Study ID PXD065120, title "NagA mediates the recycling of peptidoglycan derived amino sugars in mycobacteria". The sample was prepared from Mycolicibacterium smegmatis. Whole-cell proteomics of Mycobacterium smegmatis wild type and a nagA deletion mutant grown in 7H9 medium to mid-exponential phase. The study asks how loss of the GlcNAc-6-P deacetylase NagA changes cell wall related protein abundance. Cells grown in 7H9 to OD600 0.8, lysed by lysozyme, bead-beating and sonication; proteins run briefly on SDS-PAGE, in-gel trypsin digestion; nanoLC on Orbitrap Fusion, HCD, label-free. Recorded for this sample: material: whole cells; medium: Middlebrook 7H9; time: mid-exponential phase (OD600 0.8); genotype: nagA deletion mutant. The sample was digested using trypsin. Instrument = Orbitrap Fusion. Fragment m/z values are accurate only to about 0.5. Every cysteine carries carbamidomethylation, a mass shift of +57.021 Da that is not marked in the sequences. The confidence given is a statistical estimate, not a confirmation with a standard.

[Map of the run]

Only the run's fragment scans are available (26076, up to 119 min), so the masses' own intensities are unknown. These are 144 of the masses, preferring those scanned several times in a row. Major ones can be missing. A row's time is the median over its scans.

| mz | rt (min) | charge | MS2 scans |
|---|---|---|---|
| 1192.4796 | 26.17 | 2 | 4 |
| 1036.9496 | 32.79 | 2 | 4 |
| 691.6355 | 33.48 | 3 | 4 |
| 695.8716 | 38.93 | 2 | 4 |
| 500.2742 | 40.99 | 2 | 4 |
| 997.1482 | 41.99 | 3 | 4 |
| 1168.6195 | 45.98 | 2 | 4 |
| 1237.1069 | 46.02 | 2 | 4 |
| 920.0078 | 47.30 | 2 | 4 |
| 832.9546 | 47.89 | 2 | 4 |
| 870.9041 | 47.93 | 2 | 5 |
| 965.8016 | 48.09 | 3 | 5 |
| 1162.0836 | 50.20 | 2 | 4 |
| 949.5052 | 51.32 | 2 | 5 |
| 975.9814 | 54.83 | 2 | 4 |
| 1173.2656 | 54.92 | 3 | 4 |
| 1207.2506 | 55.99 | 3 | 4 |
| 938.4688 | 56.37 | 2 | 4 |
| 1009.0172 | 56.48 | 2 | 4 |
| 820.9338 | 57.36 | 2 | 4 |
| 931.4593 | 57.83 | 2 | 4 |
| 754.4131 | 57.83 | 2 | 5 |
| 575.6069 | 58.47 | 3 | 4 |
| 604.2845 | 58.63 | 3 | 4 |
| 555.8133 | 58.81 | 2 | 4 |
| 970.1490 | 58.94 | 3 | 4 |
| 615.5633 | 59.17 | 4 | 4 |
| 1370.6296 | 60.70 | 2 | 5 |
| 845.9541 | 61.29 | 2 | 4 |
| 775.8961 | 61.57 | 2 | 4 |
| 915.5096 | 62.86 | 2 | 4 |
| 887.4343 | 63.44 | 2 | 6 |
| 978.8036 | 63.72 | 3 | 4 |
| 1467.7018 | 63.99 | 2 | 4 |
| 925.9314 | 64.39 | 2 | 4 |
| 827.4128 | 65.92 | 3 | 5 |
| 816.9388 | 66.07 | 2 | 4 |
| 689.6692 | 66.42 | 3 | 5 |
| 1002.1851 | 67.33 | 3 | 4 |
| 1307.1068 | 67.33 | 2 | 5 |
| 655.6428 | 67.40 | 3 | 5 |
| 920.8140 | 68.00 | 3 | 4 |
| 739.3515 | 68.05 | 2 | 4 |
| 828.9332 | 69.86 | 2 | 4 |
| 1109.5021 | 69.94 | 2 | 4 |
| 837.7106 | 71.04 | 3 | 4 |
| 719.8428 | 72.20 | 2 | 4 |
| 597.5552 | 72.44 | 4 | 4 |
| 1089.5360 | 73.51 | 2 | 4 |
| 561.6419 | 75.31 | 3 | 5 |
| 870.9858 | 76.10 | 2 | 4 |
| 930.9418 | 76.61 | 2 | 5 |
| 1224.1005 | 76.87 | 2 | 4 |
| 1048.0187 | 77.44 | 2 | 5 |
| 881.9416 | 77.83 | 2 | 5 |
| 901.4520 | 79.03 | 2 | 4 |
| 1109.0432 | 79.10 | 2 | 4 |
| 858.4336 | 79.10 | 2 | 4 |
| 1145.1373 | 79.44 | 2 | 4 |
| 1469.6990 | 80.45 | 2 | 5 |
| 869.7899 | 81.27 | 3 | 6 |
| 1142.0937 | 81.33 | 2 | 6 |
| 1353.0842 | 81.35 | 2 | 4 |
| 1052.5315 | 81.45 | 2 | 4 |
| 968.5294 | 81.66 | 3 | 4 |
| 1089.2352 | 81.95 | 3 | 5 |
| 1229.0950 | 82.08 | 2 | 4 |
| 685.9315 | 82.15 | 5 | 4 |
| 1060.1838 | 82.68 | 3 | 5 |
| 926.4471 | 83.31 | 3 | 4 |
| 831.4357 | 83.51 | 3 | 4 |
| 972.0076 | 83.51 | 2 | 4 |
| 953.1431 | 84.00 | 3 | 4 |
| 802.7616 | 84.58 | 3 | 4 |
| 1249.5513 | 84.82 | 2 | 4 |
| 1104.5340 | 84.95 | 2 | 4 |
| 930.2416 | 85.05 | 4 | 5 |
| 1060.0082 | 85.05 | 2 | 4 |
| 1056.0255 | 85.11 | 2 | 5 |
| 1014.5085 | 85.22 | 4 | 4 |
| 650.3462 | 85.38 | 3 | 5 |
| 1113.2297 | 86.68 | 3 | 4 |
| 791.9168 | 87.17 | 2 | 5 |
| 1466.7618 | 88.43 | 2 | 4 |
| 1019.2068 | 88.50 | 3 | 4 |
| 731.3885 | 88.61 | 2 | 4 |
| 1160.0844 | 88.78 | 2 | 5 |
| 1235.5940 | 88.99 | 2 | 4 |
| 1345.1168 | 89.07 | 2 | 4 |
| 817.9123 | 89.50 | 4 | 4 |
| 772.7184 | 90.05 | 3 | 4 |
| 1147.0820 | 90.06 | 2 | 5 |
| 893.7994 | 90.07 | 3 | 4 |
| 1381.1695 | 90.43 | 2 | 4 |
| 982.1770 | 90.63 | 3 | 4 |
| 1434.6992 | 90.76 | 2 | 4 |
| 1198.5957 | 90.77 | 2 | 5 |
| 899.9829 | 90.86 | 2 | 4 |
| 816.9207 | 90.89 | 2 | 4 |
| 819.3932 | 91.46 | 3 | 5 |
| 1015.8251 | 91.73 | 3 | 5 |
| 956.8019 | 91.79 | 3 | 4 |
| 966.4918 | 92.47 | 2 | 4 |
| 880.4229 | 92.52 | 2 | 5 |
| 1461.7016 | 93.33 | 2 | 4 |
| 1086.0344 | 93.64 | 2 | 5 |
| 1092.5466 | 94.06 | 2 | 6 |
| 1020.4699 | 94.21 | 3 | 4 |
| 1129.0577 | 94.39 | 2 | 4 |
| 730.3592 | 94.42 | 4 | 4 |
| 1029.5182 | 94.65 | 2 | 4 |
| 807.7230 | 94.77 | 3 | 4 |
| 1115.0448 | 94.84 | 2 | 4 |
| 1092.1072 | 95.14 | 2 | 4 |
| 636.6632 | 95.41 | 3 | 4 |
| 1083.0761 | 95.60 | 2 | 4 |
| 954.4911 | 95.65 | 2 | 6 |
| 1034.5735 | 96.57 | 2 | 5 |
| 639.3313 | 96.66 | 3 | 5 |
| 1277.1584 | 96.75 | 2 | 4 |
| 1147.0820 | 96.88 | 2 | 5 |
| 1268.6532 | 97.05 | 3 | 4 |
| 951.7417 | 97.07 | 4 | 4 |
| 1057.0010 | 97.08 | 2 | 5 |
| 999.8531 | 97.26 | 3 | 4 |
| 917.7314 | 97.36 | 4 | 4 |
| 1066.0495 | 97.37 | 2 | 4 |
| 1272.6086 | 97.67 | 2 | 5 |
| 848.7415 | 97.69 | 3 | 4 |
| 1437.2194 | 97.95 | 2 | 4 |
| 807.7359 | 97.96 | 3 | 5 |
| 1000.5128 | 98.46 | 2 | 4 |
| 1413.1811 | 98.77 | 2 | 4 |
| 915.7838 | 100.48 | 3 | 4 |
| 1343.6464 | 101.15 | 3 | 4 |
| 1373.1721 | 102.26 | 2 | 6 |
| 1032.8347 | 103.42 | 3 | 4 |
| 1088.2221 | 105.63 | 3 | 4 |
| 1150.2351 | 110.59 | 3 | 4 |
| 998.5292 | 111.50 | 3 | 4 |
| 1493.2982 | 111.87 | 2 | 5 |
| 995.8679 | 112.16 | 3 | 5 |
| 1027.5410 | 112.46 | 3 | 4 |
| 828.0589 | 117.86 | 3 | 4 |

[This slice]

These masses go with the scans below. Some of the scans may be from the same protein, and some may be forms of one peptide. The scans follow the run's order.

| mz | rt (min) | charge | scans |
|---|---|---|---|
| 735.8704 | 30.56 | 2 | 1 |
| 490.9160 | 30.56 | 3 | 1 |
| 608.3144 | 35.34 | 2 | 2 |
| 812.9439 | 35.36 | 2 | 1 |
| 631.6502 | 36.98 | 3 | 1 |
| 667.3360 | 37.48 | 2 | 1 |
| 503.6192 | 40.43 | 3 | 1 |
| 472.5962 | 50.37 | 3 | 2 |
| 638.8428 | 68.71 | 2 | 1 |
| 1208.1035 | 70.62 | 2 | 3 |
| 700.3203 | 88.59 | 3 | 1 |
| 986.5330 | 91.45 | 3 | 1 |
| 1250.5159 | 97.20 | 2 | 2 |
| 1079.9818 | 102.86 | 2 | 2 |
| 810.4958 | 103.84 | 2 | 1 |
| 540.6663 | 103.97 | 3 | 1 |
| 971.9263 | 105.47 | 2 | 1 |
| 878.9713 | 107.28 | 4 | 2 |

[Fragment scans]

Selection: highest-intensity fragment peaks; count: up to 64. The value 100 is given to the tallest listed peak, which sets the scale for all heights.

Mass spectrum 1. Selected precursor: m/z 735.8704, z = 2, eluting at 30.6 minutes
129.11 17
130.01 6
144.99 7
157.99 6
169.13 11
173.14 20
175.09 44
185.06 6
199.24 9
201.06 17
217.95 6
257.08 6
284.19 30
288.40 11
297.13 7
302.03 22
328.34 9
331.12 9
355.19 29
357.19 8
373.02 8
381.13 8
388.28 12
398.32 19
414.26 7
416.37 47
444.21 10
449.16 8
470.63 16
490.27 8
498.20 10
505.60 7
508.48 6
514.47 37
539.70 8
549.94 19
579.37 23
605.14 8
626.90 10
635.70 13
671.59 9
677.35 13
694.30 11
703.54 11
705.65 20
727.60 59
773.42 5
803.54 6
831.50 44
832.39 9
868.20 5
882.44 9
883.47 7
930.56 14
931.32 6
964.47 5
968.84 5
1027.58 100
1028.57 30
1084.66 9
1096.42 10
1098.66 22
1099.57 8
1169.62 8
Proposed sequence: AETAAPVHDAGYLR
How sure: confident
Close rivals: none
Source protein: DUF1802 family protein (MSMEG_2643, A0QVP2)
Peak annotations:
129.11 17 ?
130.01 6 ?
144.99 7 ?
157.99 6 ?
169.13 11 ?
173.14 20 a2
175.09 44 y1
185.06 6 ?
199.24 9 ?
201.06 17 b2
217.95 6 ?
257.08 6 ?
284.19 30 b3-H2O
288.40 11 ?
297.13 7 ?
302.03 22 b3
328.34 9 ?
331.12 9 ?
355.19 29 b4-H2O
357.19 8 ?
373.02 8 ?
381.13 8 ?
388.28 12 ?
398.32 19 ?
414.26 7 ?
416.37 47 y7^2
444.21 10 b5
449.16 8 ?
470.63 16 ?
490.27 8 y4-H2O
498.20 10 ?
505.60 7 ?
508.48 6 y4
514.47 37 y9^2
539.70 8 ?
549.94 19 y10^2
579.37 23 y5
605.14 8 ?
626.90 10 y12-H2O^2
635.70 13 ?
671.59 9 ?
677.35 13 y6-NH3
694.30 11 y6
703.54 11 ?
705.65 20 ?
727.60 59 ?
773.42 5 ?
803.54 6 ?
831.50 44 y7
832.39 9 y7 isotope
868.20 5 ?
882.44 9 ?
883.47 7 ?
930.56 14 y8
931.32 6 ?
964.47 5 ?
968.84 5 ?
1027.58 100 y9
1028.57 30 y9 isotope
1084.66 9 ?
1096.42 10 ?
1098.66 22 y10
1099.57 8 y10 isotope
1169.62 8 y11

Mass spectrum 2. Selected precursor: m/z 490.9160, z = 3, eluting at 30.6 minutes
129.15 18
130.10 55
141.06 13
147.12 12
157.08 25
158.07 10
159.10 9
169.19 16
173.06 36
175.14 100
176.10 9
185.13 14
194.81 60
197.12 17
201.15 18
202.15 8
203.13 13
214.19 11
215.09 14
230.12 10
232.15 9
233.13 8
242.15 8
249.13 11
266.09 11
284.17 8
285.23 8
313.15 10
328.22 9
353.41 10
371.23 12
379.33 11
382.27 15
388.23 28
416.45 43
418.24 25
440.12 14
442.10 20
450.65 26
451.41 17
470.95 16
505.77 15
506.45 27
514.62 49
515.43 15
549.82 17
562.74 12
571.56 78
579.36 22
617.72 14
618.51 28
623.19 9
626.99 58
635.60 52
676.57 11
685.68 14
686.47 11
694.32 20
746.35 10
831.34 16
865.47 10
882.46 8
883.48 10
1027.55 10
The same neutral mass as scan 1, at another charge and at about the same time. The peaks in common include that scan's y1, y5, y6, y7, y7^2, y9, y9^2 and y10^2.
Proposed sequence: AETAAPVHDAGYLR
How sure: confident
Close rivals: none
Source protein: DUF1802 family protein (MSMEG_2643, A0QVP2)
Peak annotations:
129.15 18 ?
130.10 55 ?
141.06 13 ?
147.12 12 ?
157.08 25 y1-H2O
158.07 10 ?
159.10 9 ?
169.19 16 ?
173.06 36 a2
175.14 100 y1
176.10 9 ?
185.13 14 ?
194.81 60 ?
197.12 17 ?
201.15 18 b2
202.15 8 ?
203.13 13 ?
214.19 11 ?
215.09 14 ?
230.12 10 ?
232.15 9 ?
233.13 8 ?
242.15 8 ?
249.13 11 ?
266.09 11 ?
284.17 8 b3-H2O
285.23 8 ?
313.15 10 ?
328.22 9 ?
353.41 10 ?
371.23 12 ?
379.33 11 ?
382.27 15 ?
388.23 28 ?
416.45 43 y7^2
418.24 25 ?
440.12 14 ?
442.10 20 ?
450.65 26 ?
451.41 17 ?
470.95 16 ?
505.77 15 ?
506.45 27 ?
514.62 49 y9^2
515.43 15 ?
549.82 17 y10^2
562.74 12 ?
571.56 78 ?
579.36 22 y5
617.72 14 ?
618.51 28 ?
623.19 9 ?
626.99 58 y12-H2O^2
635.60 52 y12^2
676.57 11 ?
685.68 14 ?
686.47 11 ?
694.32 20 y6
746.35 10 ?
831.34 16 y7
865.47 10 ?
882.46 8 ?
883.48 10 ?
1027.55 10 y9

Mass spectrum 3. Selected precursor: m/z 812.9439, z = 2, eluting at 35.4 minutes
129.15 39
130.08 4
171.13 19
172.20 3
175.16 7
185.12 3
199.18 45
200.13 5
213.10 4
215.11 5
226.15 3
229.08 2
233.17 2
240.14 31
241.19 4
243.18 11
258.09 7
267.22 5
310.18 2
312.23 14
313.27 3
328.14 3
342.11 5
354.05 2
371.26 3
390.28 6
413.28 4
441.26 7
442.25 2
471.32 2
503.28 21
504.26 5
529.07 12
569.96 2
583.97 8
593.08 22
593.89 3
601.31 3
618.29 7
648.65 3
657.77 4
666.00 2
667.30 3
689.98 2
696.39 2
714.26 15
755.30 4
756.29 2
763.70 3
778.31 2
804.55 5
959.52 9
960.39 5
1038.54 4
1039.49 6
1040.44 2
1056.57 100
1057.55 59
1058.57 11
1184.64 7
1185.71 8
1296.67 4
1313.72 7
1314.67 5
Proposed sequence: VVIEKPFGHDLGSAR
How sure: confident
Close rivals: none
Source protein: Glucose-6-phosphate 1-dehydrogenase (zwf, I7G198)
Peak annotations:
129.15 39 ?
130.08 4 ?
171.13 19 a2
172.20 3 ?
175.16 7 y1
185.12 3 ?
199.18 45 b2
200.13 5 ?
213.10 4 ?
215.11 5 ?
226.15 3 ?
229.08 2 y2-NH3
233.17 2 ?
240.14 31 ?
241.19 4 ?
243.18 11 ?
258.09 7 ?
267.22 5 ?
310.18 2 ?
312.23 14 b3
313.27 3 ?
328.14 3 ?
342.11 5 ?
354.05 2 ?
371.26 3 ?
390.28 6 y4
413.28 4 a4
441.26 7 b4
442.25 2 b4 isotope
471.32 2 ?
503.28 21 y5
504.26 5 y5 isotope
529.07 12 y10^2
569.96 2 ?
583.97 8 ?
593.08 22 y11^2
593.89 3 ?
601.31 3 y6-NH3
618.29 7 y6
648.65 3 ?
657.77 4 ?
666.00 2 ?
667.30 3 ?
689.98 2 ?
696.39 2 ?
714.26 15 y13^2
755.30 4 ?
756.29 2 ?
763.70 3 ?
778.31 2 ?
804.55 5 ?
959.52 9 y9
960.39 5 y9 isotope
1038.54 4 y10-H2O
1039.49 6 y10-NH3
1040.44 2 y10-NH3 isotope
1056.57 100 y10
1057.55 59 y10 isotope
1058.57 11 ?
1184.64 7 y11
1185.71 8 ?
1296.67 4 y12-NH3
1313.72 7 y12
1314.67 5 y12 isotope

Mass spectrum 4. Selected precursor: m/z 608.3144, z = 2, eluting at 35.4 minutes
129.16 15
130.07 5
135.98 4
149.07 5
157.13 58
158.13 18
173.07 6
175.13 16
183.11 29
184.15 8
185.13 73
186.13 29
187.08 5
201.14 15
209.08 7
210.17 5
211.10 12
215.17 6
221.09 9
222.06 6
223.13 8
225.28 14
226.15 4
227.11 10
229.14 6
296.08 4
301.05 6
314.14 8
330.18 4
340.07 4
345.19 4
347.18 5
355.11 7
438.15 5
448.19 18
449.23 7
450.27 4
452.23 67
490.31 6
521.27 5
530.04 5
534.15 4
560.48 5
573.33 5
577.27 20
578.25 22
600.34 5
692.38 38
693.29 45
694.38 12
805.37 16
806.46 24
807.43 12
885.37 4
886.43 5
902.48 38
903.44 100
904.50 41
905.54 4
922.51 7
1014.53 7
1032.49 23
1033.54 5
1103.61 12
Proposed sequence: LAEPLDETTAR
How sure: confident
Close rivals: none
Source protein: Glucose-6-phosphate 1-dehydrogenase (zwf, I7G198)
Peak annotations:
129.16 15 ?
130.07 5 ?
135.98 4 ?
149.07 5 ?
157.13 58 a2 or y1-H2O
158.13 18 ?
173.07 6 ?
175.13 16 y1
183.11 29 ?
184.15 8 ?
185.13 73 b2
186.13 29 ?
187.08 5 ?
201.14 15 ?
209.08 7 ?
210.17 5 ?
211.10 12 ?
215.17 6 ?
221.09 9 ?
222.06 6 ?
223.13 8 ?
225.28 14 ?
226.15 4 ?
227.11 10 ?
229.14 6 y2-NH3
296.08 4 b3-H2O
301.05 6 ?
314.14 8 b3
330.18 4 y3-NH3
340.07 4 ?
345.19 4 ?
347.18 5 y3
355.11 7 ?
438.15 5 ?
448.19 18 y4
449.23 7 y4 isotope
450.27 4 ?
452.23 67 y8^2
490.31 6 ?
521.27 5 ?
530.04 5 ?
534.15 4 ?
560.48 5 ?
573.33 5 ?
577.27 20 y5
578.25 22 ?
600.34 5 ?
692.38 38 y6
693.29 45 ?
694.38 12 ?
805.37 16 y7
806.46 24 ?
807.43 12 ?
885.37 4 y8-NH3
886.43 5 ?
902.48 38 y8
903.44 100 ?
904.50 41 ?
905.54 4 ?
922.51 7 ?
1014.53 7 y9-NH3
1032.49 23 ?
1033.54 5 ?
1103.61 12 ?

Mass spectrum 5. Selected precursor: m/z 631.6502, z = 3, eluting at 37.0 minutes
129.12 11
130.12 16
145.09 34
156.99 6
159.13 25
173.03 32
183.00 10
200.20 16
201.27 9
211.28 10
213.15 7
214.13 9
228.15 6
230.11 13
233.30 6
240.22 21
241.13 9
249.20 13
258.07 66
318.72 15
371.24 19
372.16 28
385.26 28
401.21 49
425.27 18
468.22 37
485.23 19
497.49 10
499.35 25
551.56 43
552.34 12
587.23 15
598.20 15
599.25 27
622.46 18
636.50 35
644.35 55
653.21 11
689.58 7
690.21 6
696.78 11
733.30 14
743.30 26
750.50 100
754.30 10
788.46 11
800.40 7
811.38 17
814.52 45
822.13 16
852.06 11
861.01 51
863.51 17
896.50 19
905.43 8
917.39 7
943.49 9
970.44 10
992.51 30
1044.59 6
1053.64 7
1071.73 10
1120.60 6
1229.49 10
Proposed sequence: TAVNDRPDTTWHNPLR
How sure: confident
Close rivals: none
Source protein: Glucose-6-phosphate 1-dehydrogenase (zwf, I7G198)
Peak annotations:
129.12 11 ?
130.12 16 ?
145.09 34 a2
156.99 6 y1-H2O
159.13 25 imm(W)
173.03 32 b2
183.00 10 ?
200.20 16 ?
201.27 9 ?
211.28 10 ?
213.15 7 ?
214.13 9 ?
228.15 6 ?
230.11 13 ?
233.30 6 ?
240.22 21 ?
241.13 9 ?
249.20 13 ?
258.07 66 ?
318.72 15 y5^2
371.24 19 ?
372.16 28 ?
385.26 28 y3
401.21 49 ?
425.27 18 ?
468.22 37 ?
485.23 19 ?
497.49 10 ?
499.35 25 y4
551.56 43 ?
552.34 12 ?
587.23 15 ?
598.20 15 y15^3
599.25 27 ?
622.46 18 ?
636.50 35 y5
644.35 55 ?
653.21 11 ?
689.58 7 ?
690.21 6 ?
696.78 11 y11^2
733.30 14 ?
743.30 26 ?
750.50 100 ?
754.30 10 b7 or y12^2
788.46 11 ?
800.40 7 ?
811.38 17 y13^2
814.52 45 ?
822.13 16 ?
852.06 11 ?
861.01 51 y14^2
863.51 17 ?
896.50 19 y15^2
905.43 8 y7-H2O
917.39 7 ?
943.49 9 ?
970.44 10 b9
992.51 30 ?
1044.59 6 ?
1053.64 7 b10-H2O
1071.73 10 b10
1120.60 6 ?
1229.49 10 ?

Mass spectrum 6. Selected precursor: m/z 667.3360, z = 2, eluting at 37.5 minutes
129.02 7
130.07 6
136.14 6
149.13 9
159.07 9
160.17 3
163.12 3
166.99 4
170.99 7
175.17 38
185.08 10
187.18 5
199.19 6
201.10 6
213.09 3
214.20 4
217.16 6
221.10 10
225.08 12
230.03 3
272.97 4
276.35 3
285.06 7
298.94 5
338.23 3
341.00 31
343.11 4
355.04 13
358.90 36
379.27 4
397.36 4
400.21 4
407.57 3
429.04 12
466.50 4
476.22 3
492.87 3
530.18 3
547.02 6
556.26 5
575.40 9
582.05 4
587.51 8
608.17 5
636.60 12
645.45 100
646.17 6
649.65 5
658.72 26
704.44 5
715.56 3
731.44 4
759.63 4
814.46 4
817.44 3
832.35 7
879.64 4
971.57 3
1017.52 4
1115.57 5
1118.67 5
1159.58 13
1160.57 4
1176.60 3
Proposed sequence: TPFRQEVWDR
How sure: confident
Close rivals: none
Source protein: Glucose-6-phosphate 1-dehydrogenase (zwf, I7G198)
Peak annotations:
129.02 7 ?
130.07 6 ?
136.14 6 ?
149.13 9 ?
159.07 9 imm(W)
160.17 3 ?
163.12 3 ?
166.99 4 ?
170.99 7 ?
175.17 38 y1
185.08 10 ?
187.18 5 ?
199.19 6 b2
201.10 6 ?
213.09 3 ?
214.20 4 ?
217.16 6 ?
221.10 10 ?
225.08 12 ?
230.03 3 ?
272.97 4 ?
276.35 3 ?
285.06 7 ?
298.94 5 ?
338.23 3 ?
341.00 31 ?
343.11 4 ?
355.04 13 ?
358.90 36 ?
379.27 4 ?
397.36 4 ?
400.21 4 ?
407.57 3 ?
429.04 12 ?
466.50 4 ?
476.22 3 y3
492.87 3 ?
530.18 3 ?
547.02 6 ?
556.26 5 ?
575.40 9 y4
582.05 4 ?
587.51 8 ?
608.17 5 ?
636.60 12 ?
645.45 100 ?
646.17 6 ?
649.65 5 ?
658.72 26 ?
704.44 5 y5
715.56 3 ?
731.44 4 a6
759.63 4 ?
814.46 4 y6-H2O
817.44 3 ?
832.35 7 y6
879.64 4 ?
971.57 3 y7-NH3
1017.52 4 ?
1115.57 5 ?
1118.67 5 y8-NH3
1159.58 13 b9
1160.57 4 b9 isotope
1176.60 3 ?

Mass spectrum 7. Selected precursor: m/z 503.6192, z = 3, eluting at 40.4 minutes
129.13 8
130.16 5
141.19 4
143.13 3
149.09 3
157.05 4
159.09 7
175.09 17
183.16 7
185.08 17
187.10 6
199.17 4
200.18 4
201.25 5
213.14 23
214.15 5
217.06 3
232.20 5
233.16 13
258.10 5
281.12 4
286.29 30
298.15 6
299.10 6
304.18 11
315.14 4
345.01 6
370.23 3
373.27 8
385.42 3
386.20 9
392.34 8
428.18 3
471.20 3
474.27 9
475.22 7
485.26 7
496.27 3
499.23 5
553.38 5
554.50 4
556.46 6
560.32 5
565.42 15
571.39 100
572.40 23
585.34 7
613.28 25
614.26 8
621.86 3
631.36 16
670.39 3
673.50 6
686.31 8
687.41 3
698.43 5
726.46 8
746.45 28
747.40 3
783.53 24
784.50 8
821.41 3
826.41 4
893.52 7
Proposed sequence: KVAADAGIPDPTVVR
How sure: confident
Close rivals: none
Source protein: 6,7-dimethyl-8-ribityllumazine synthase (ribH, I7FD83)
Peak annotations:
129.13 8 ?
130.16 5 ?
141.19 4 ?
143.13 3 ?
149.09 3 ?
157.05 4 y1-H2O
159.09 7 ?
175.09 17 y1
183.16 7 ?
185.08 17 ?
187.10 6 ?
199.17 4 ?
200.18 4 ?
201.25 5 ?
213.14 23 ?
214.15 5 ?
217.06 3 ?
232.20 5 ?
233.16 13 ?
258.10 5 ?
281.12 4 ?
286.29 30 y5^2
298.15 6 ?
299.10 6 b3
304.18 11 ?
315.14 4 ?
345.01 6 ?
370.23 3 b4
373.27 8 y3
385.42 3 ?
386.20 9 ?
392.34 8 y7^2
428.18 3 ?
471.20 3 ?
474.27 9 y4
475.22 7 ?
485.26 7 b5
496.27 3 ?
499.23 5 ?
553.38 5 y5-H2O
554.50 4 ?
556.46 6 ?
560.32 5 ?
565.42 15 ?
571.39 100 y5
572.40 23 y5 isotope
585.34 7 ?
613.28 25 b7
614.26 8 b7 isotope
621.86 3 ?
631.36 16 ?
670.39 3 ?
673.50 6 ?
686.31 8 y6
687.41 3 y6 isotope
698.43 5 ?
726.46 8 b8
746.45 28 ?
747.40 3 ?
783.53 24 y7
784.50 8 y7 isotope
821.41 3 ?
826.41 4 ?
893.52 7 ?

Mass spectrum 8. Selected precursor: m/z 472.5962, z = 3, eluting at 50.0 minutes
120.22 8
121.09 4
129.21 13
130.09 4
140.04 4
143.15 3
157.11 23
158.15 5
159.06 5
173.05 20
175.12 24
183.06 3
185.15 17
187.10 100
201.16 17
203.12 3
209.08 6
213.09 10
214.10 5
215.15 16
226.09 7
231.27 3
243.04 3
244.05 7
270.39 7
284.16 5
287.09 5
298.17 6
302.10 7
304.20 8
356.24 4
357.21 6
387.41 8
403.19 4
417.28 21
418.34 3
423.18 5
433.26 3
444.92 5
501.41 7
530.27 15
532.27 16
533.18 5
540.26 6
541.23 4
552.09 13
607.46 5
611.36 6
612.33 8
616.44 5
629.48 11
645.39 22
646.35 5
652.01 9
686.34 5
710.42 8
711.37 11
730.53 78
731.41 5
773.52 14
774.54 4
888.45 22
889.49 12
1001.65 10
Proposed sequence: LAETLDKLDIER
How sure: confident
Close rivals: none
Source protein: Glucose-6-phosphate 1-dehydrogenase (zwf, I7G198)
Peak annotations:
120.22 8 ?
121.09 4 ?
129.21 13 ?
130.09 4 ?
140.04 4 ?
143.15 3 ?
157.11 23 y1-H2O or a2
158.15 5 ?
159.06 5 ?
173.05 20 ?
175.12 24 y1
183.06 3 ?
185.15 17 b2
187.10 100 ?
201.16 17 ?
203.12 3 ?
209.08 6 ?
213.09 10 ?
214.10 5 ?
215.15 16 ?
226.09 7 ?
231.27 3 ?
243.04 3 ?
244.05 7 ?
270.39 7 ?
284.16 5 ?
287.09 5 ?
298.17 6 ?
302.10 7 ?
304.20 8 y2
356.24 4 ?
357.21 6 ?
387.41 8 y6^2
403.19 4 ?
417.28 21 y3
418.34 3 y3 isotope
423.18 5 ?
433.26 3 ?
444.92 5 y7^2
501.41 7 y8^2
530.27 15 ?
532.27 16 y4
533.18 5 y4 isotope
540.26 6 ?
541.23 4 ?
552.09 13 y9^2
607.46 5 ?
611.36 6 ?
612.33 8 ?
616.44 5 y10^2
629.48 11 ?
645.39 22 y5
646.35 5 y5 isotope
652.01 9 y11^2
686.34 5 ?
710.42 8 ?
711.37 11 ?
730.53 78 ?
731.41 5 ?
773.52 14 y6
774.54 4 y6 isotope
888.45 22 y7
889.49 12 y7 isotope
1001.65 10 y8

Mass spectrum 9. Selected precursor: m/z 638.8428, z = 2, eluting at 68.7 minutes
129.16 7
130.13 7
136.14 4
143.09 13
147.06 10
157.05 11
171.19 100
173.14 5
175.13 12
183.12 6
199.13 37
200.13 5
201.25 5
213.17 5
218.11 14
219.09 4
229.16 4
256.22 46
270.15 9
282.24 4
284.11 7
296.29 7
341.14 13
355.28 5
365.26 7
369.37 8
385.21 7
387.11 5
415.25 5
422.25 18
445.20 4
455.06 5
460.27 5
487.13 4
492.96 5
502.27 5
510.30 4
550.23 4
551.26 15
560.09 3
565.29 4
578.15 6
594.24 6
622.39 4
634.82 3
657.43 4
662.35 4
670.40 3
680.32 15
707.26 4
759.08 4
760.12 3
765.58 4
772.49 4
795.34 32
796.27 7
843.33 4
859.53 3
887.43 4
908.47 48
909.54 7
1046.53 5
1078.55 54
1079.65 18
Proposed sequence: VVGLLDEEGFAK
How sure: confident
Close rivals: none
Source protein: Glucose-6-phosphate 1-dehydrogenase (zwf, I7G198)
Peak annotations:
129.16 7 y1-H2O
130.13 7 y1-NH3
136.14 4 ?
143.09 13 ?
147.06 10 y1
157.05 11 ?
171.19 100 a2
173.14 5 ?
175.13 12 ?
183.12 6 ?
199.13 37 b2
200.13 5 ?
201.25 5 ?
213.17 5 ?
218.11 14 y2
219.09 4 ?
229.16 4 ?
256.22 46 b3
270.15 9 ?
282.24 4 ?
284.11 7 ?
296.29 7 ?
341.14 13 y6^2 or a4
355.28 5 ?
365.26 7 y3
369.37 8 b4
385.21 7 ?
387.11 5 ?
415.25 5 ?
422.25 18 y4
445.20 4 ?
455.06 5 ?
460.27 5 ?
487.13 4 ?
492.96 5 ?
502.27 5 ?
510.30 4 ?
550.23 4 ?
551.26 15 y5
560.09 3 ?
565.29 4 ?
578.15 6 ?
594.24 6 ?
622.39 4 ?
634.82 3 ?
657.43 4 ?
662.35 4 y6-H2O
670.40 3 ?
680.32 15 y6
707.26 4 ?
759.08 4 ?
760.12 3 ?
765.58 4 ?
772.49 4 ?
795.34 32 y7
796.27 7 y7 isotope
843.33 4 ?
859.53 3 ?
887.43 4 ?
908.47 48 y8
909.54 7 y8 isotope
1046.53 5 ?
1078.55 54 y10
1079.65 18 y10 isotope

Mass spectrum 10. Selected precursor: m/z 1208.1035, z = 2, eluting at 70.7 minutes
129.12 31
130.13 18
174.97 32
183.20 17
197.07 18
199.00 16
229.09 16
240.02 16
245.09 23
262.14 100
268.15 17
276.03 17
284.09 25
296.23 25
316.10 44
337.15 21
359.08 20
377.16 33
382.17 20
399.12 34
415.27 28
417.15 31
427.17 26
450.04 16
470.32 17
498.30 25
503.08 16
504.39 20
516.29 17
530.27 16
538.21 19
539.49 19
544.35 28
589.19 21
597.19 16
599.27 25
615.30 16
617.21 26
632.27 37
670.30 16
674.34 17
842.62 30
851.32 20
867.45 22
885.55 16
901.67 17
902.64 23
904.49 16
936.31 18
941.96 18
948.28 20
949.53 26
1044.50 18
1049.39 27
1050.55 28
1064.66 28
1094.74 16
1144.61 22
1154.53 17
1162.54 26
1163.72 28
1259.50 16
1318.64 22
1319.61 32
Proposed sequence: VSLDEATPVANGVLTTNTEEQAR
How sure: confident
Close rivals: none
Source protein: 6,7-dimethyl-8-ribityllumazine synthase (ribH, I7FD83)
Peak annotations:
129.12 31 ?
130.13 18 ?
174.97 32 y1
183.20 17 ?
197.07 18 ?
199.00 16 ?
229.09 16 y2-NH3
240.02 16 ?
245.09 23 ?
262.14 100 ?
268.15 17 ?
276.03 17 ?
284.09 25 ?
296.23 25 ?
316.10 44 ?
337.15 21 ?
359.08 20 ?
377.16 33 ?
382.17 20 ?
399.12 34 ?
415.27 28 b4
417.15 31 ?
427.17 26 ?
450.04 16 ?
470.32 17 ?
498.30 25 ?
503.08 16 y4
504.39 20 ?
516.29 17 a5
530.27 16 ?
538.21 19 ?
539.49 19 ?
544.35 28 b5
589.19 21 ?
597.19 16 b6-H2O
599.27 25 ?
615.30 16 b6
617.21 26 ?
632.27 37 y5
670.30 16 ?
674.34 17 ?
842.62 30 ?
851.32 20 ?
867.45 22 ?
885.55 16 ?
901.67 17 ?
902.64 23 ?
904.49 16 ?
936.31 18 ?
941.96 18 ?
948.28 20 y8
949.53 26 ?
1044.50 18 ?
1049.39 27 y9
1050.55 28 ?
1064.66 28 ?
1094.74 16 ?
1144.61 22 y10-H2O
1154.53 17 b12
1162.54 26 y10
1163.72 28 ?
1259.50 16 ?
1318.64 22 y12
1319.61 32 ?

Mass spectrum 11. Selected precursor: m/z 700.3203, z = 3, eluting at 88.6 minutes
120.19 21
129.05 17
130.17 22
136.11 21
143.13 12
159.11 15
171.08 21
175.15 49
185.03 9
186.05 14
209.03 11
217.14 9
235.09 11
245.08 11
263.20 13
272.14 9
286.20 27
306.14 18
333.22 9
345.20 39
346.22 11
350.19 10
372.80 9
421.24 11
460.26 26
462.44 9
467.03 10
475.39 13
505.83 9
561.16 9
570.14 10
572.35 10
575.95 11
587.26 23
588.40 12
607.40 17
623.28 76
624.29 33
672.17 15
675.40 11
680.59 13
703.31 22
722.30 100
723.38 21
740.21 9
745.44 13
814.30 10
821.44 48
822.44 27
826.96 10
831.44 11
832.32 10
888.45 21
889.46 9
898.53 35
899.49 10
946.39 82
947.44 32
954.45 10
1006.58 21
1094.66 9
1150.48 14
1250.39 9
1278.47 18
Proposed sequence: RDWEDEDFGQVVYDAVR
How sure: confident
Close rivals: none
Source protein: Glucose-6-phosphate 1-dehydrogenase (zwf, I7G198)
Peak annotations:
120.19 21 imm(F)
129.05 17 ?
130.17 22 ?
136.11 21 imm(Y)
143.13 12 ?
159.11 15 imm(W)
171.08 21 ?
175.15 49 y1
185.03 9 ?
186.05 14 ?
209.03 11 ?
217.14 9 ?
235.09 11 ?
245.08 11 ?
263.20 13 ?
272.14 9 b2
286.20 27 ?
306.14 18 ?
333.22 9 ?
345.20 39 y3
346.22 11 ?
350.19 10 ?
372.80 9 ?
421.24 11 ?
460.26 26 y4
462.44 9 ?
467.03 10 ?
475.39 13 y8^2
505.83 9 ?
561.16 9 ?
570.14 10 ?
572.35 10 ?
575.95 11 b9^2
587.26 23 b4
588.40 12 b4 isotope
607.40 17 ?
623.28 76 y5
624.29 33 y5 isotope
672.17 15 ?
675.40 11 ?
680.59 13 ?
703.31 22 ?
722.30 100 y6
723.38 21 y6 isotope
740.21 9 ?
745.44 13 ?
814.30 10 b6-NH3
821.44 48 y7
822.44 27 y7 isotope
826.96 10 ?
831.44 11 b6
832.32 10 ?
888.45 21 ?
889.46 9 ?
898.53 35 ?
899.49 10 ?
946.39 82 b7
947.44 32 b7 isotope
954.45 10 ?
1006.58 21 y9
1094.66 9 ?
1150.48 14 b9
1250.39 9 ?
1278.47 18 b10

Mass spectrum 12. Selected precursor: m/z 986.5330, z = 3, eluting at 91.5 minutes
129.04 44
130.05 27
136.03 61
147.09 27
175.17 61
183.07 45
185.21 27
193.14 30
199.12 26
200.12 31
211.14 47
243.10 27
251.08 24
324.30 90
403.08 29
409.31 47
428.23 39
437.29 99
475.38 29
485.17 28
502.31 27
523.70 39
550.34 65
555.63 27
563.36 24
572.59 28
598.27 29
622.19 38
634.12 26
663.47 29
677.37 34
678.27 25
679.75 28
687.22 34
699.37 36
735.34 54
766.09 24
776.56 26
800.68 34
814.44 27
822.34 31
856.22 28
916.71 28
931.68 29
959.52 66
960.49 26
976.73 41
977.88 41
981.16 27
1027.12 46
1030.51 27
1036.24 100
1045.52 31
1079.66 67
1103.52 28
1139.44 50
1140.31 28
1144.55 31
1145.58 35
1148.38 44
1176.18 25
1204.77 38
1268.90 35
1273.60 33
Proposed sequence: LPLLILHSPTDNTVGIENASHIFQTAR
How sure: confident
Close rivals: none
Source protein: Hydrolase of the alpha/beta superfamily protein (MSMEG_6597, A0R6M1)
Peak annotations:
129.04 44 ?
130.05 27 ?
136.03 61 ?
147.09 27 ?
175.17 61 y1
183.07 45 a2
185.21 27 ?
193.14 30 b2-H2O
199.12 26 ?
200.12 31 ?
211.14 47 b2
243.10 27 ?
251.08 24 ?
324.30 90 b3
403.08 29 ?
409.31 47 ?
428.23 39 ?
437.29 99 b4
475.38 29 y4
485.17 28 ?
502.31 27 ?
523.70 39 ?
550.34 65 b5
555.63 27 ?
563.36 24 ?
572.59 28 ?
598.27 29 ?
622.19 38 y5
634.12 26 ?
663.47 29 b6
677.37 34 ?
678.27 25 ?
679.75 28 ?
687.22 34 ?
699.37 36 ?
735.34 54 y6
766.09 24 y21^3
776.56 26 ?
800.68 34 b7
814.44 27 ?
822.34 31 y15^2
856.22 28 ?
916.71 28 y25^3
931.68 29 ?
959.52 66 y8
960.49 26 y8 isotope
976.73 41 ?
977.88 41 ?
981.16 27 ?
1027.12 46 ?
1030.51 27 y9
1036.24 100 y19^2
1045.52 31 ?
1079.66 67 y20^2
1103.52 28 ?
1139.44 50 ?
1140.31 28 ?
1144.55 31 y10
1145.58 35 ?
1148.38 44 y21^2
1176.18 25 ?
1204.77 38 y22^2
1268.90 35 ?
1273.60 33 y11

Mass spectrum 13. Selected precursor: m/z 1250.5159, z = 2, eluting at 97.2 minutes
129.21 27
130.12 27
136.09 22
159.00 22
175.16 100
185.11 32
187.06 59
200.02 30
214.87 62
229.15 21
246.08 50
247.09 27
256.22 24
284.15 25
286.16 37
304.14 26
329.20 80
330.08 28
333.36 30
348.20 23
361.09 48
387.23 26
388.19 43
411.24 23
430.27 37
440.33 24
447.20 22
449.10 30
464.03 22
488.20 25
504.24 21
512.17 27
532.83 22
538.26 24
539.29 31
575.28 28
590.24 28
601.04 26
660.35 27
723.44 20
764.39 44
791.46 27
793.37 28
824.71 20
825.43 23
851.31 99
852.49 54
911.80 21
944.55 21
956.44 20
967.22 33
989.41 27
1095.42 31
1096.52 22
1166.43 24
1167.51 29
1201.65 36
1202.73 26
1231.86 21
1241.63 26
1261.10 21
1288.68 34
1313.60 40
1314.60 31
Proposed sequence: DVNMDFSYGSAFAEDSPEAYER
How sure: confident
Close rivals: none
Source protein: Glucose-6-phosphate 1-dehydrogenase (zwf, I7G198)
Peak annotations:
129.21 27 ?
130.12 27 ?
136.09 22 imm(Y)
159.00 22 ?
175.16 100 y1
185.11 32 ?
187.06 59 a2
200.02 30 ?
214.87 62 ?
229.15 21 ?
246.08 50 ?
247.09 27 ?
256.22 24 ?
284.15 25 ?
286.16 37 y2-H2O
304.14 26 y2
329.20 80 b3
330.08 28 ?
333.36 30 ?
348.20 23 ?
361.09 48 ?
387.23 26 ?
388.19 43 ?
411.24 23 ?
430.27 37 ?
440.33 24 ?
447.20 22 ?
449.10 30 ?
464.03 22 ?
488.20 25 ?
504.24 21 ?
512.17 27 ?
532.83 22 ?
538.26 24 y4
539.29 31 ?
575.28 28 b5
590.24 28 ?
601.04 26 ?
660.35 27 ?
723.44 20 ?
764.39 44 y6
791.46 27 b7-H2O
793.37 28 ?
824.71 20 ?
825.43 23 ?
851.31 99 y7
852.49 54 y7 isotope
911.80 21 ?
944.55 21 ?
956.44 20 ?
967.22 33 ?
989.41 27 ?
1095.42 31 y9
1096.52 22 y9 isotope
1166.43 24 y10
1167.51 29 ?
1201.65 36 ?
1202.73 26 ?
1231.86 21 ?
1241.63 26 prec-H2O^2
1261.10 21 ?
1288.68 34 ?
1313.60 40 y11
1314.60 31 y11 isotope

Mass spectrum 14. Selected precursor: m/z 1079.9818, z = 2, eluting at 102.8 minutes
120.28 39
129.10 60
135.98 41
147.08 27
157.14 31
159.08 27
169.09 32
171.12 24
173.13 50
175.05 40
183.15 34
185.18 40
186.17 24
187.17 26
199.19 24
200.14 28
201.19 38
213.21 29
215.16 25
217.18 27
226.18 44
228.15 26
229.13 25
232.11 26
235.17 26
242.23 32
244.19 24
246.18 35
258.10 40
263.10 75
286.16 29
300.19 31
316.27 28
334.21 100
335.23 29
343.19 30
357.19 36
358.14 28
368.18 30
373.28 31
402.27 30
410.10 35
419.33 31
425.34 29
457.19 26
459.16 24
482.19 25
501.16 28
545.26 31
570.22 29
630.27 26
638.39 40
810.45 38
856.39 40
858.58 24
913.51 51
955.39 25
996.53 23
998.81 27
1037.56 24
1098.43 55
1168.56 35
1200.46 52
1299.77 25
Proposed sequence: FDALGLGDSDGDWGDGSFTVK
How sure: fairly confident
Close rivals: none
Source protein: Hydrolase of the alpha/beta superfamily protein (MSMEG_6597, A0R6M1)
Peak annotations:
120.28 39 ?
129.10 60 y1-H2O
135.98 41 ?
147.08 27 y1
157.14 31 ?
159.08 27 imm(W)
169.09 32 ?
171.12 24 ?
173.13 50 ?
175.05 40 ?
183.15 34 ?
185.18 40 ?
186.17 24 ?
187.17 26 ?
199.19 24 ?
200.14 28 ?
201.19 38 ?
213.21 29 ?
215.16 25 ?
217.18 27 ?
226.18 44 ?
228.15 26 y2-H2O
229.13 25 ?
232.11 26 ?
235.17 26 a2
242.23 32 ?
244.19 24 ?
246.18 35 y2
258.10 40 ?
263.10 75 b2
286.16 29 ?
300.19 31 ?
316.27 28 b3-H2O
334.21 100 b3
335.23 29 ?
343.19 30 ?
357.19 36 ?
358.14 28 ?
368.18 30 ?
373.28 31 ?
402.27 30 ?
410.10 35 ?
419.33 31 ?
425.34 29 ?
457.19 26 ?
459.16 24 ?
482.19 25 ?
501.16 28 ?
545.26 31 ?
570.22 29 ?
630.27 26 ?
638.39 40 y6
810.45 38 y8
856.39 40 ?
858.58 24 b9-H2O
913.51 51 y18^2
955.39 25 ?
996.53 23 y9
998.81 27 ?
1037.56 24 ?
1098.43 55 ?
1168.56 35 y11
1200.46 52 ?
1299.77 25 ?

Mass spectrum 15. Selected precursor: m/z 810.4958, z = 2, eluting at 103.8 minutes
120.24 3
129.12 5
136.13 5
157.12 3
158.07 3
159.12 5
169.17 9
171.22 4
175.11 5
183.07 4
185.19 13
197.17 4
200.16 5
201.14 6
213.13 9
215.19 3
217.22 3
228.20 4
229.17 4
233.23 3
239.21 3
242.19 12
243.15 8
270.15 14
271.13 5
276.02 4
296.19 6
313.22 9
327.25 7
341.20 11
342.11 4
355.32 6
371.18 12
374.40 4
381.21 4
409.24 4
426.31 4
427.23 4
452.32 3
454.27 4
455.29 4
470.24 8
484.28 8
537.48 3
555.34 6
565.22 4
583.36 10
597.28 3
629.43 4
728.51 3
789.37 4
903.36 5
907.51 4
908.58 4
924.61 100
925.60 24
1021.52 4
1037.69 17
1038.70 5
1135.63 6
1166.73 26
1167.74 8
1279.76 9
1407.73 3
Proposed sequence: VLGAIEIPVVAQALAR
How sure: confident
Close rivals: none
Source protein: 6,7-dimethyl-8-ribityllumazine synthase (ribH, I7FD83)
Peak annotations:
120.24 3 ?
129.12 5 ?
136.13 5 ?
157.12 3 y1-H2O
158.07 3 y1-NH3
159.12 5 ?
169.17 9 ?
171.22 4 ?
175.11 5 y1
183.07 4 ?
185.19 13 a2
197.17 4 ?
200.16 5 ?
201.14 6 ?
213.13 9 b2
215.19 3 ?
217.22 3 ?
228.20 4 y2-H2O
229.17 4 y2-NH3
233.23 3 ?
239.21 3 ?
242.19 12 a3
243.15 8 ?
270.15 14 b3
271.13 5 ?
276.02 4 ?
296.19 6 ?
313.22 9 a4
327.25 7 ?
341.20 11 b4
342.11 4 ?
355.32 6 ?
371.18 12 ?
374.40 4 ?
381.21 4 ?
409.24 4 ?
426.31 4 a5
427.23 4 ?
452.32 3 ?
454.27 4 b5
455.29 4 ?
470.24 8 ?
484.28 8 ?
537.48 3 ?
555.34 6 a6
565.22 4 ?
583.36 10 b6
597.28 3 ?
629.43 4 y6
728.51 3 y7
789.37 4 ?
903.36 5 ?
907.51 4 y9-NH3
908.58 4 ?
924.61 100 y9
925.60 24 y9 isotope
1021.52 4 ?
1037.69 17 y10
1038.70 5 y10 isotope
1135.63 6 ?
1166.73 26 y11
1167.74 8 y11 isotope
1279.76 9 y12
1407.73 3 ?

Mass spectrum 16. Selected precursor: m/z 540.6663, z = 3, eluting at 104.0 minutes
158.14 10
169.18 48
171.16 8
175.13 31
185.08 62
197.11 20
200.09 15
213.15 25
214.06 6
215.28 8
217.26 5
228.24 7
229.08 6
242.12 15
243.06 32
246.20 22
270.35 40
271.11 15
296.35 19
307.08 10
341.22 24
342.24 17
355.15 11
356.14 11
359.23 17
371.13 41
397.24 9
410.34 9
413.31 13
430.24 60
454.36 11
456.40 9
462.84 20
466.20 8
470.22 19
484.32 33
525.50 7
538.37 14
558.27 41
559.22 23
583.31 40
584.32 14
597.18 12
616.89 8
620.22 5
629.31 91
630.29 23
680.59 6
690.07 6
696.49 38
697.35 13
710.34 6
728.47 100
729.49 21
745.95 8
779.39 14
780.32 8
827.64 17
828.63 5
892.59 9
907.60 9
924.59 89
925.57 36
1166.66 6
The same neutral mass as scan 15, in a different charge state and at about the same time. Shared peaks include that scan's b4, b5, b6, y1, y6, y7, y9 and y11.
Proposed sequence: VLGAIEIPVVAQALAR
How sure: confident
Close rivals: none
Source protein: 6,7-dimethyl-8-ribityllumazine synthase (ribH, I7FD83)
Peak annotations:
158.14 10 y1-NH3
169.18 48 ?
171.16 8 ?
175.13 31 y1
185.08 62 a2
197.11 20 ?
200.09 15 ?
213.15 25 b2
214.06 6 ?
215.28 8 ?
217.26 5 ?
228.24 7 y2-H2O
229.08 6 ?
242.12 15 a3
243.06 32 ?
246.20 22 y2
270.35 40 ?
271.11 15 ?
296.35 19 ?
307.08 10 ?
341.22 24 b4
342.24 17 ?
355.15 11 ?
356.14 11 ?
359.23 17 y3
371.13 41 ?
397.24 9 b8^2
410.34 9 ?
413.31 13 y4-NH3
430.24 60 y4
454.36 11 b5
456.40 9 ?
462.84 20 y9^2
466.20 8 ?
470.22 19 ?
484.32 33 ?
525.50 7 ?
538.37 14 ?
558.27 41 y5
559.22 23 ?
583.31 40 b6
584.32 14 b6 isotope
597.18 12 ?
616.89 8 ?
620.22 5 ?
629.31 91 y6
630.29 23 y6 isotope
680.59 6 ?
690.07 6 ?
696.49 38 b7
697.35 13 b7 isotope
710.34 6 ?
728.47 100 y7
729.49 21 y7 isotope
745.95 8 ?
779.39 14 ?
780.32 8 ?
827.64 17 y8
828.63 5 y8 isotope
892.59 9 b9
907.60 9 ?
924.59 89 y9
925.57 36 y9 isotope
1166.66 6 y11

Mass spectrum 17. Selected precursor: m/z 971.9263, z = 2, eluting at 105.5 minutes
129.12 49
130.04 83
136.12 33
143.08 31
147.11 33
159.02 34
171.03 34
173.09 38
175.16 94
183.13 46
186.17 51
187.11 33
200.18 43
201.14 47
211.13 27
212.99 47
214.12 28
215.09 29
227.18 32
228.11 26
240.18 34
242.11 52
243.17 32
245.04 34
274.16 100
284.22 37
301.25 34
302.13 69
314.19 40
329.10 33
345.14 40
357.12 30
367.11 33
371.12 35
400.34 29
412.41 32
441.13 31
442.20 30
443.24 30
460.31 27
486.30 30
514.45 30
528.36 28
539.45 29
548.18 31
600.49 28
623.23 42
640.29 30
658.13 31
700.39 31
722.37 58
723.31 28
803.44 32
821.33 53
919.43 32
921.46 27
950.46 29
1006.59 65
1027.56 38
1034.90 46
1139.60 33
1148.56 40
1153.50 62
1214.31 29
Compared with scan 11, the neutral mass is about 156.10 Da lighter. Shared peaks include scan 11's y1, y3, y4, y5, y6, y7 and y9.
Proposed sequence: DWEDEDFGQVVYDAVR
How sure: confident
Close rivals: none
Source protein: Glucose-6-phosphate 1-dehydrogenase (zwf, I7G198)
Peak annotations:
129.12 49 ?
130.04 83 ?
136.12 33 imm(Y)
143.08 31 ?
147.11 33 ?
159.02 34 imm(W)
171.03 34 ?
173.09 38 ?
175.16 94 y1
183.13 46 ?
186.17 51 ?
187.11 33 ?
200.18 43 ?
201.14 47 ?
211.13 27 ?
212.99 47 ?
214.12 28 ?
215.09 29 ?
227.18 32 ?
228.11 26 ?
240.18 34 ?
242.11 52 ?
243.17 32 ?
245.04 34 ?
274.16 100 y2 or a2
284.22 37 ?
301.25 34 ?
302.13 69 b2
314.19 40 ?
329.10 33 ?
345.14 40 y3
357.12 30 ?
367.11 33 ?
371.12 35 ?
400.34 29 ?
412.41 32 ?
441.13 31 ?
442.20 30 ?
443.24 30 ?
460.31 27 y4
486.30 30 ?
514.45 30 ?
528.36 28 b4-H2O
539.45 29 ?
548.18 31 ?
600.49 28 ?
623.23 42 y5
640.29 30 ?
658.13 31 ?
700.39 31 ?
722.37 58 y6
723.31 28 y6 isotope
803.44 32 ?
821.33 53 y7
919.43 32 ?
921.46 27 ?
950.46 29 ?
1006.59 65 y9
1027.56 38 ?
1034.90 46 ?
1139.60 33 ?
1148.56 40 ?
1153.50 62 y10
1214.31 29 ?

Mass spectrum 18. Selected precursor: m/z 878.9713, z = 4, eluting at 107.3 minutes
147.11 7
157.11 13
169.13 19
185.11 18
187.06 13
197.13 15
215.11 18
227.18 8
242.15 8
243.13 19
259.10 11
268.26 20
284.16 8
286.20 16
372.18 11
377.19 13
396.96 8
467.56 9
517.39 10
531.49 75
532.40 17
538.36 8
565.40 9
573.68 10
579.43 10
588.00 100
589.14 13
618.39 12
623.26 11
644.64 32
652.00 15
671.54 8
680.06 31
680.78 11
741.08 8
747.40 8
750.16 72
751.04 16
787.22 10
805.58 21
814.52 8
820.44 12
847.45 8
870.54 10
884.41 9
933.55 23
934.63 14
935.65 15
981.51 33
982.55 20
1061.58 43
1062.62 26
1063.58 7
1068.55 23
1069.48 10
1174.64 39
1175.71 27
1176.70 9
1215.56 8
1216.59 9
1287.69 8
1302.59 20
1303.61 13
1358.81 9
Proposed sequence: DVIQNHLLQLLALTALEEPVSFSPHELQTEK
How sure: confident
Close rivals: none
Source protein: Glucose-6-phosphate 1-dehydrogenase (zwf, I7G198)
Peak annotations:
147.11 7 y1
157.11 13 ?
169.13 19 ?
185.11 18 ?
187.06 13 a2
197.13 15 b2-H2O
215.11 18 b2
227.18 8 ?
242.15 8 ?
243.13 19 ?
259.10 11 y2-NH3
268.26 20 ?
284.16 8 ?
286.20 16 ?
372.18 11 ?
377.19 13 y3
396.96 8 ?
467.56 9 b8^2
517.39 10 ?
531.49 75 b9^2
532.40 17 ?
538.36 8 ?
565.40 9 ?
573.68 10 ?
579.43 10 ?
588.00 100 b10^2
589.14 13 ?
618.39 12 y5
623.26 11 ?
644.64 32 b11^2
652.00 15 y11^2
671.54 8 ?
680.06 31 b12^2
680.78 11 ?
741.08 8 ?
747.40 8 y6
750.16 72 y13^2
751.04 16 ?
787.22 10 b14^2
805.58 21 ?
814.52 8 y14^2
820.44 12 b7
847.45 8 ?
870.54 10 ?
884.41 9 y7
933.55 23 b8
934.63 14 b8 isotope
935.65 15 y16^2
981.51 33 y8
982.55 20 y8 isotope
1061.58 43 b9
1062.62 26 b9 isotope
1063.58 7 ?
1068.55 23 y9
1069.48 10 y9 isotope
1174.64 39 b10
1175.71 27 b10 isotope
1176.70 9 ?
1215.56 8 y10
1216.59 9 ?
1287.69 8 b11
1302.59 20 y11
1303.61 13 y11 isotope
1358.81 9 b12

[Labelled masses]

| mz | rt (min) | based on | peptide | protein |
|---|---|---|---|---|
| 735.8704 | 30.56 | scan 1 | AETAAPVHDAGYLR | DUF1802 family protein (A0QVP2) |
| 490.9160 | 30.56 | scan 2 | AETAAPVHDAGYLR | DUF1802 family protein (A0QVP2) |
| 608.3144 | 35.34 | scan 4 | LAEPLDETTAR | zwf |
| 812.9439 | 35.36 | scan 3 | VVIEKPFGHDLGSAR | zwf |
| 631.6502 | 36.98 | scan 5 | TAVNDRPDTTWHNPLR | zwf |
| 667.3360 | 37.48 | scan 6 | TPFRQEVWDR | zwf |
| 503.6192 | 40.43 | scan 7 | KVAADAGIPDPTVVR | ribH |
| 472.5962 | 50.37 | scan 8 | LAETLDKLDIER | zwf |
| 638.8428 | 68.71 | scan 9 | VVGLLDEEGFAK | zwf |
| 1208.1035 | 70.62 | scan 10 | VSLDEATPVANGVLTTNTEEQAR | ribH |
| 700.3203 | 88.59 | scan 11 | RDWEDEDFGQVVYDAVR | zwf |
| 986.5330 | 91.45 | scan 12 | LPLLILHSPTDNTVGIENASHIFQTAR | Hydrolase of the alpha/beta superfamily protein (A0R6M1) |
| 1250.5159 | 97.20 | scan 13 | DVNMDFSYGSAFAEDSPEAYER | zwf |
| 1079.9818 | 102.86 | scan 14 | FDALGLGDSDGDWGDGSFTVK | Hydrolase of the alpha/beta superfamily protein (A0R6M1) |
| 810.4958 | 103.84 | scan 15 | VLGAIEIPVVAQALAR | ribH |
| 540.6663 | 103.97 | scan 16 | VLGAIEIPVVAQALAR | ribH |
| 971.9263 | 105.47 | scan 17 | DWEDEDFGQVVYDAVR | zwf |
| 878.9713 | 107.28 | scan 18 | DVIQNHLLQLLALTALEEPVSFSPHELQTEK | zwf |

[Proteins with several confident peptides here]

- Scans 3, 4, 5, 6, 8, 9, 11, 13, 17 and 18: 10 peptides of Glucose-6-phosphate 1-dehydrogenase (zwf, I7G198). These scans cover residues 2-17, 72-88, 93-102, 123-134, 174-188, 265-295, 304-314, 327-338 and 429-450 of its 516 residues.
- Scans 7, 10, 15 and 16: 3 peptides of 6,7-dimethyl-8-ribityllumazine synthase (ribH, I7FD83). These scans cover residues 40-70 and 103-125 of its 158 residues.
- Scans 12 and 14: 2 peptides of Hydrolase of the alpha/beta superfamily protein (MSMEG_6597, A0R6M1). These scans cover residues 62-82 and 188-214 of its 253 residues.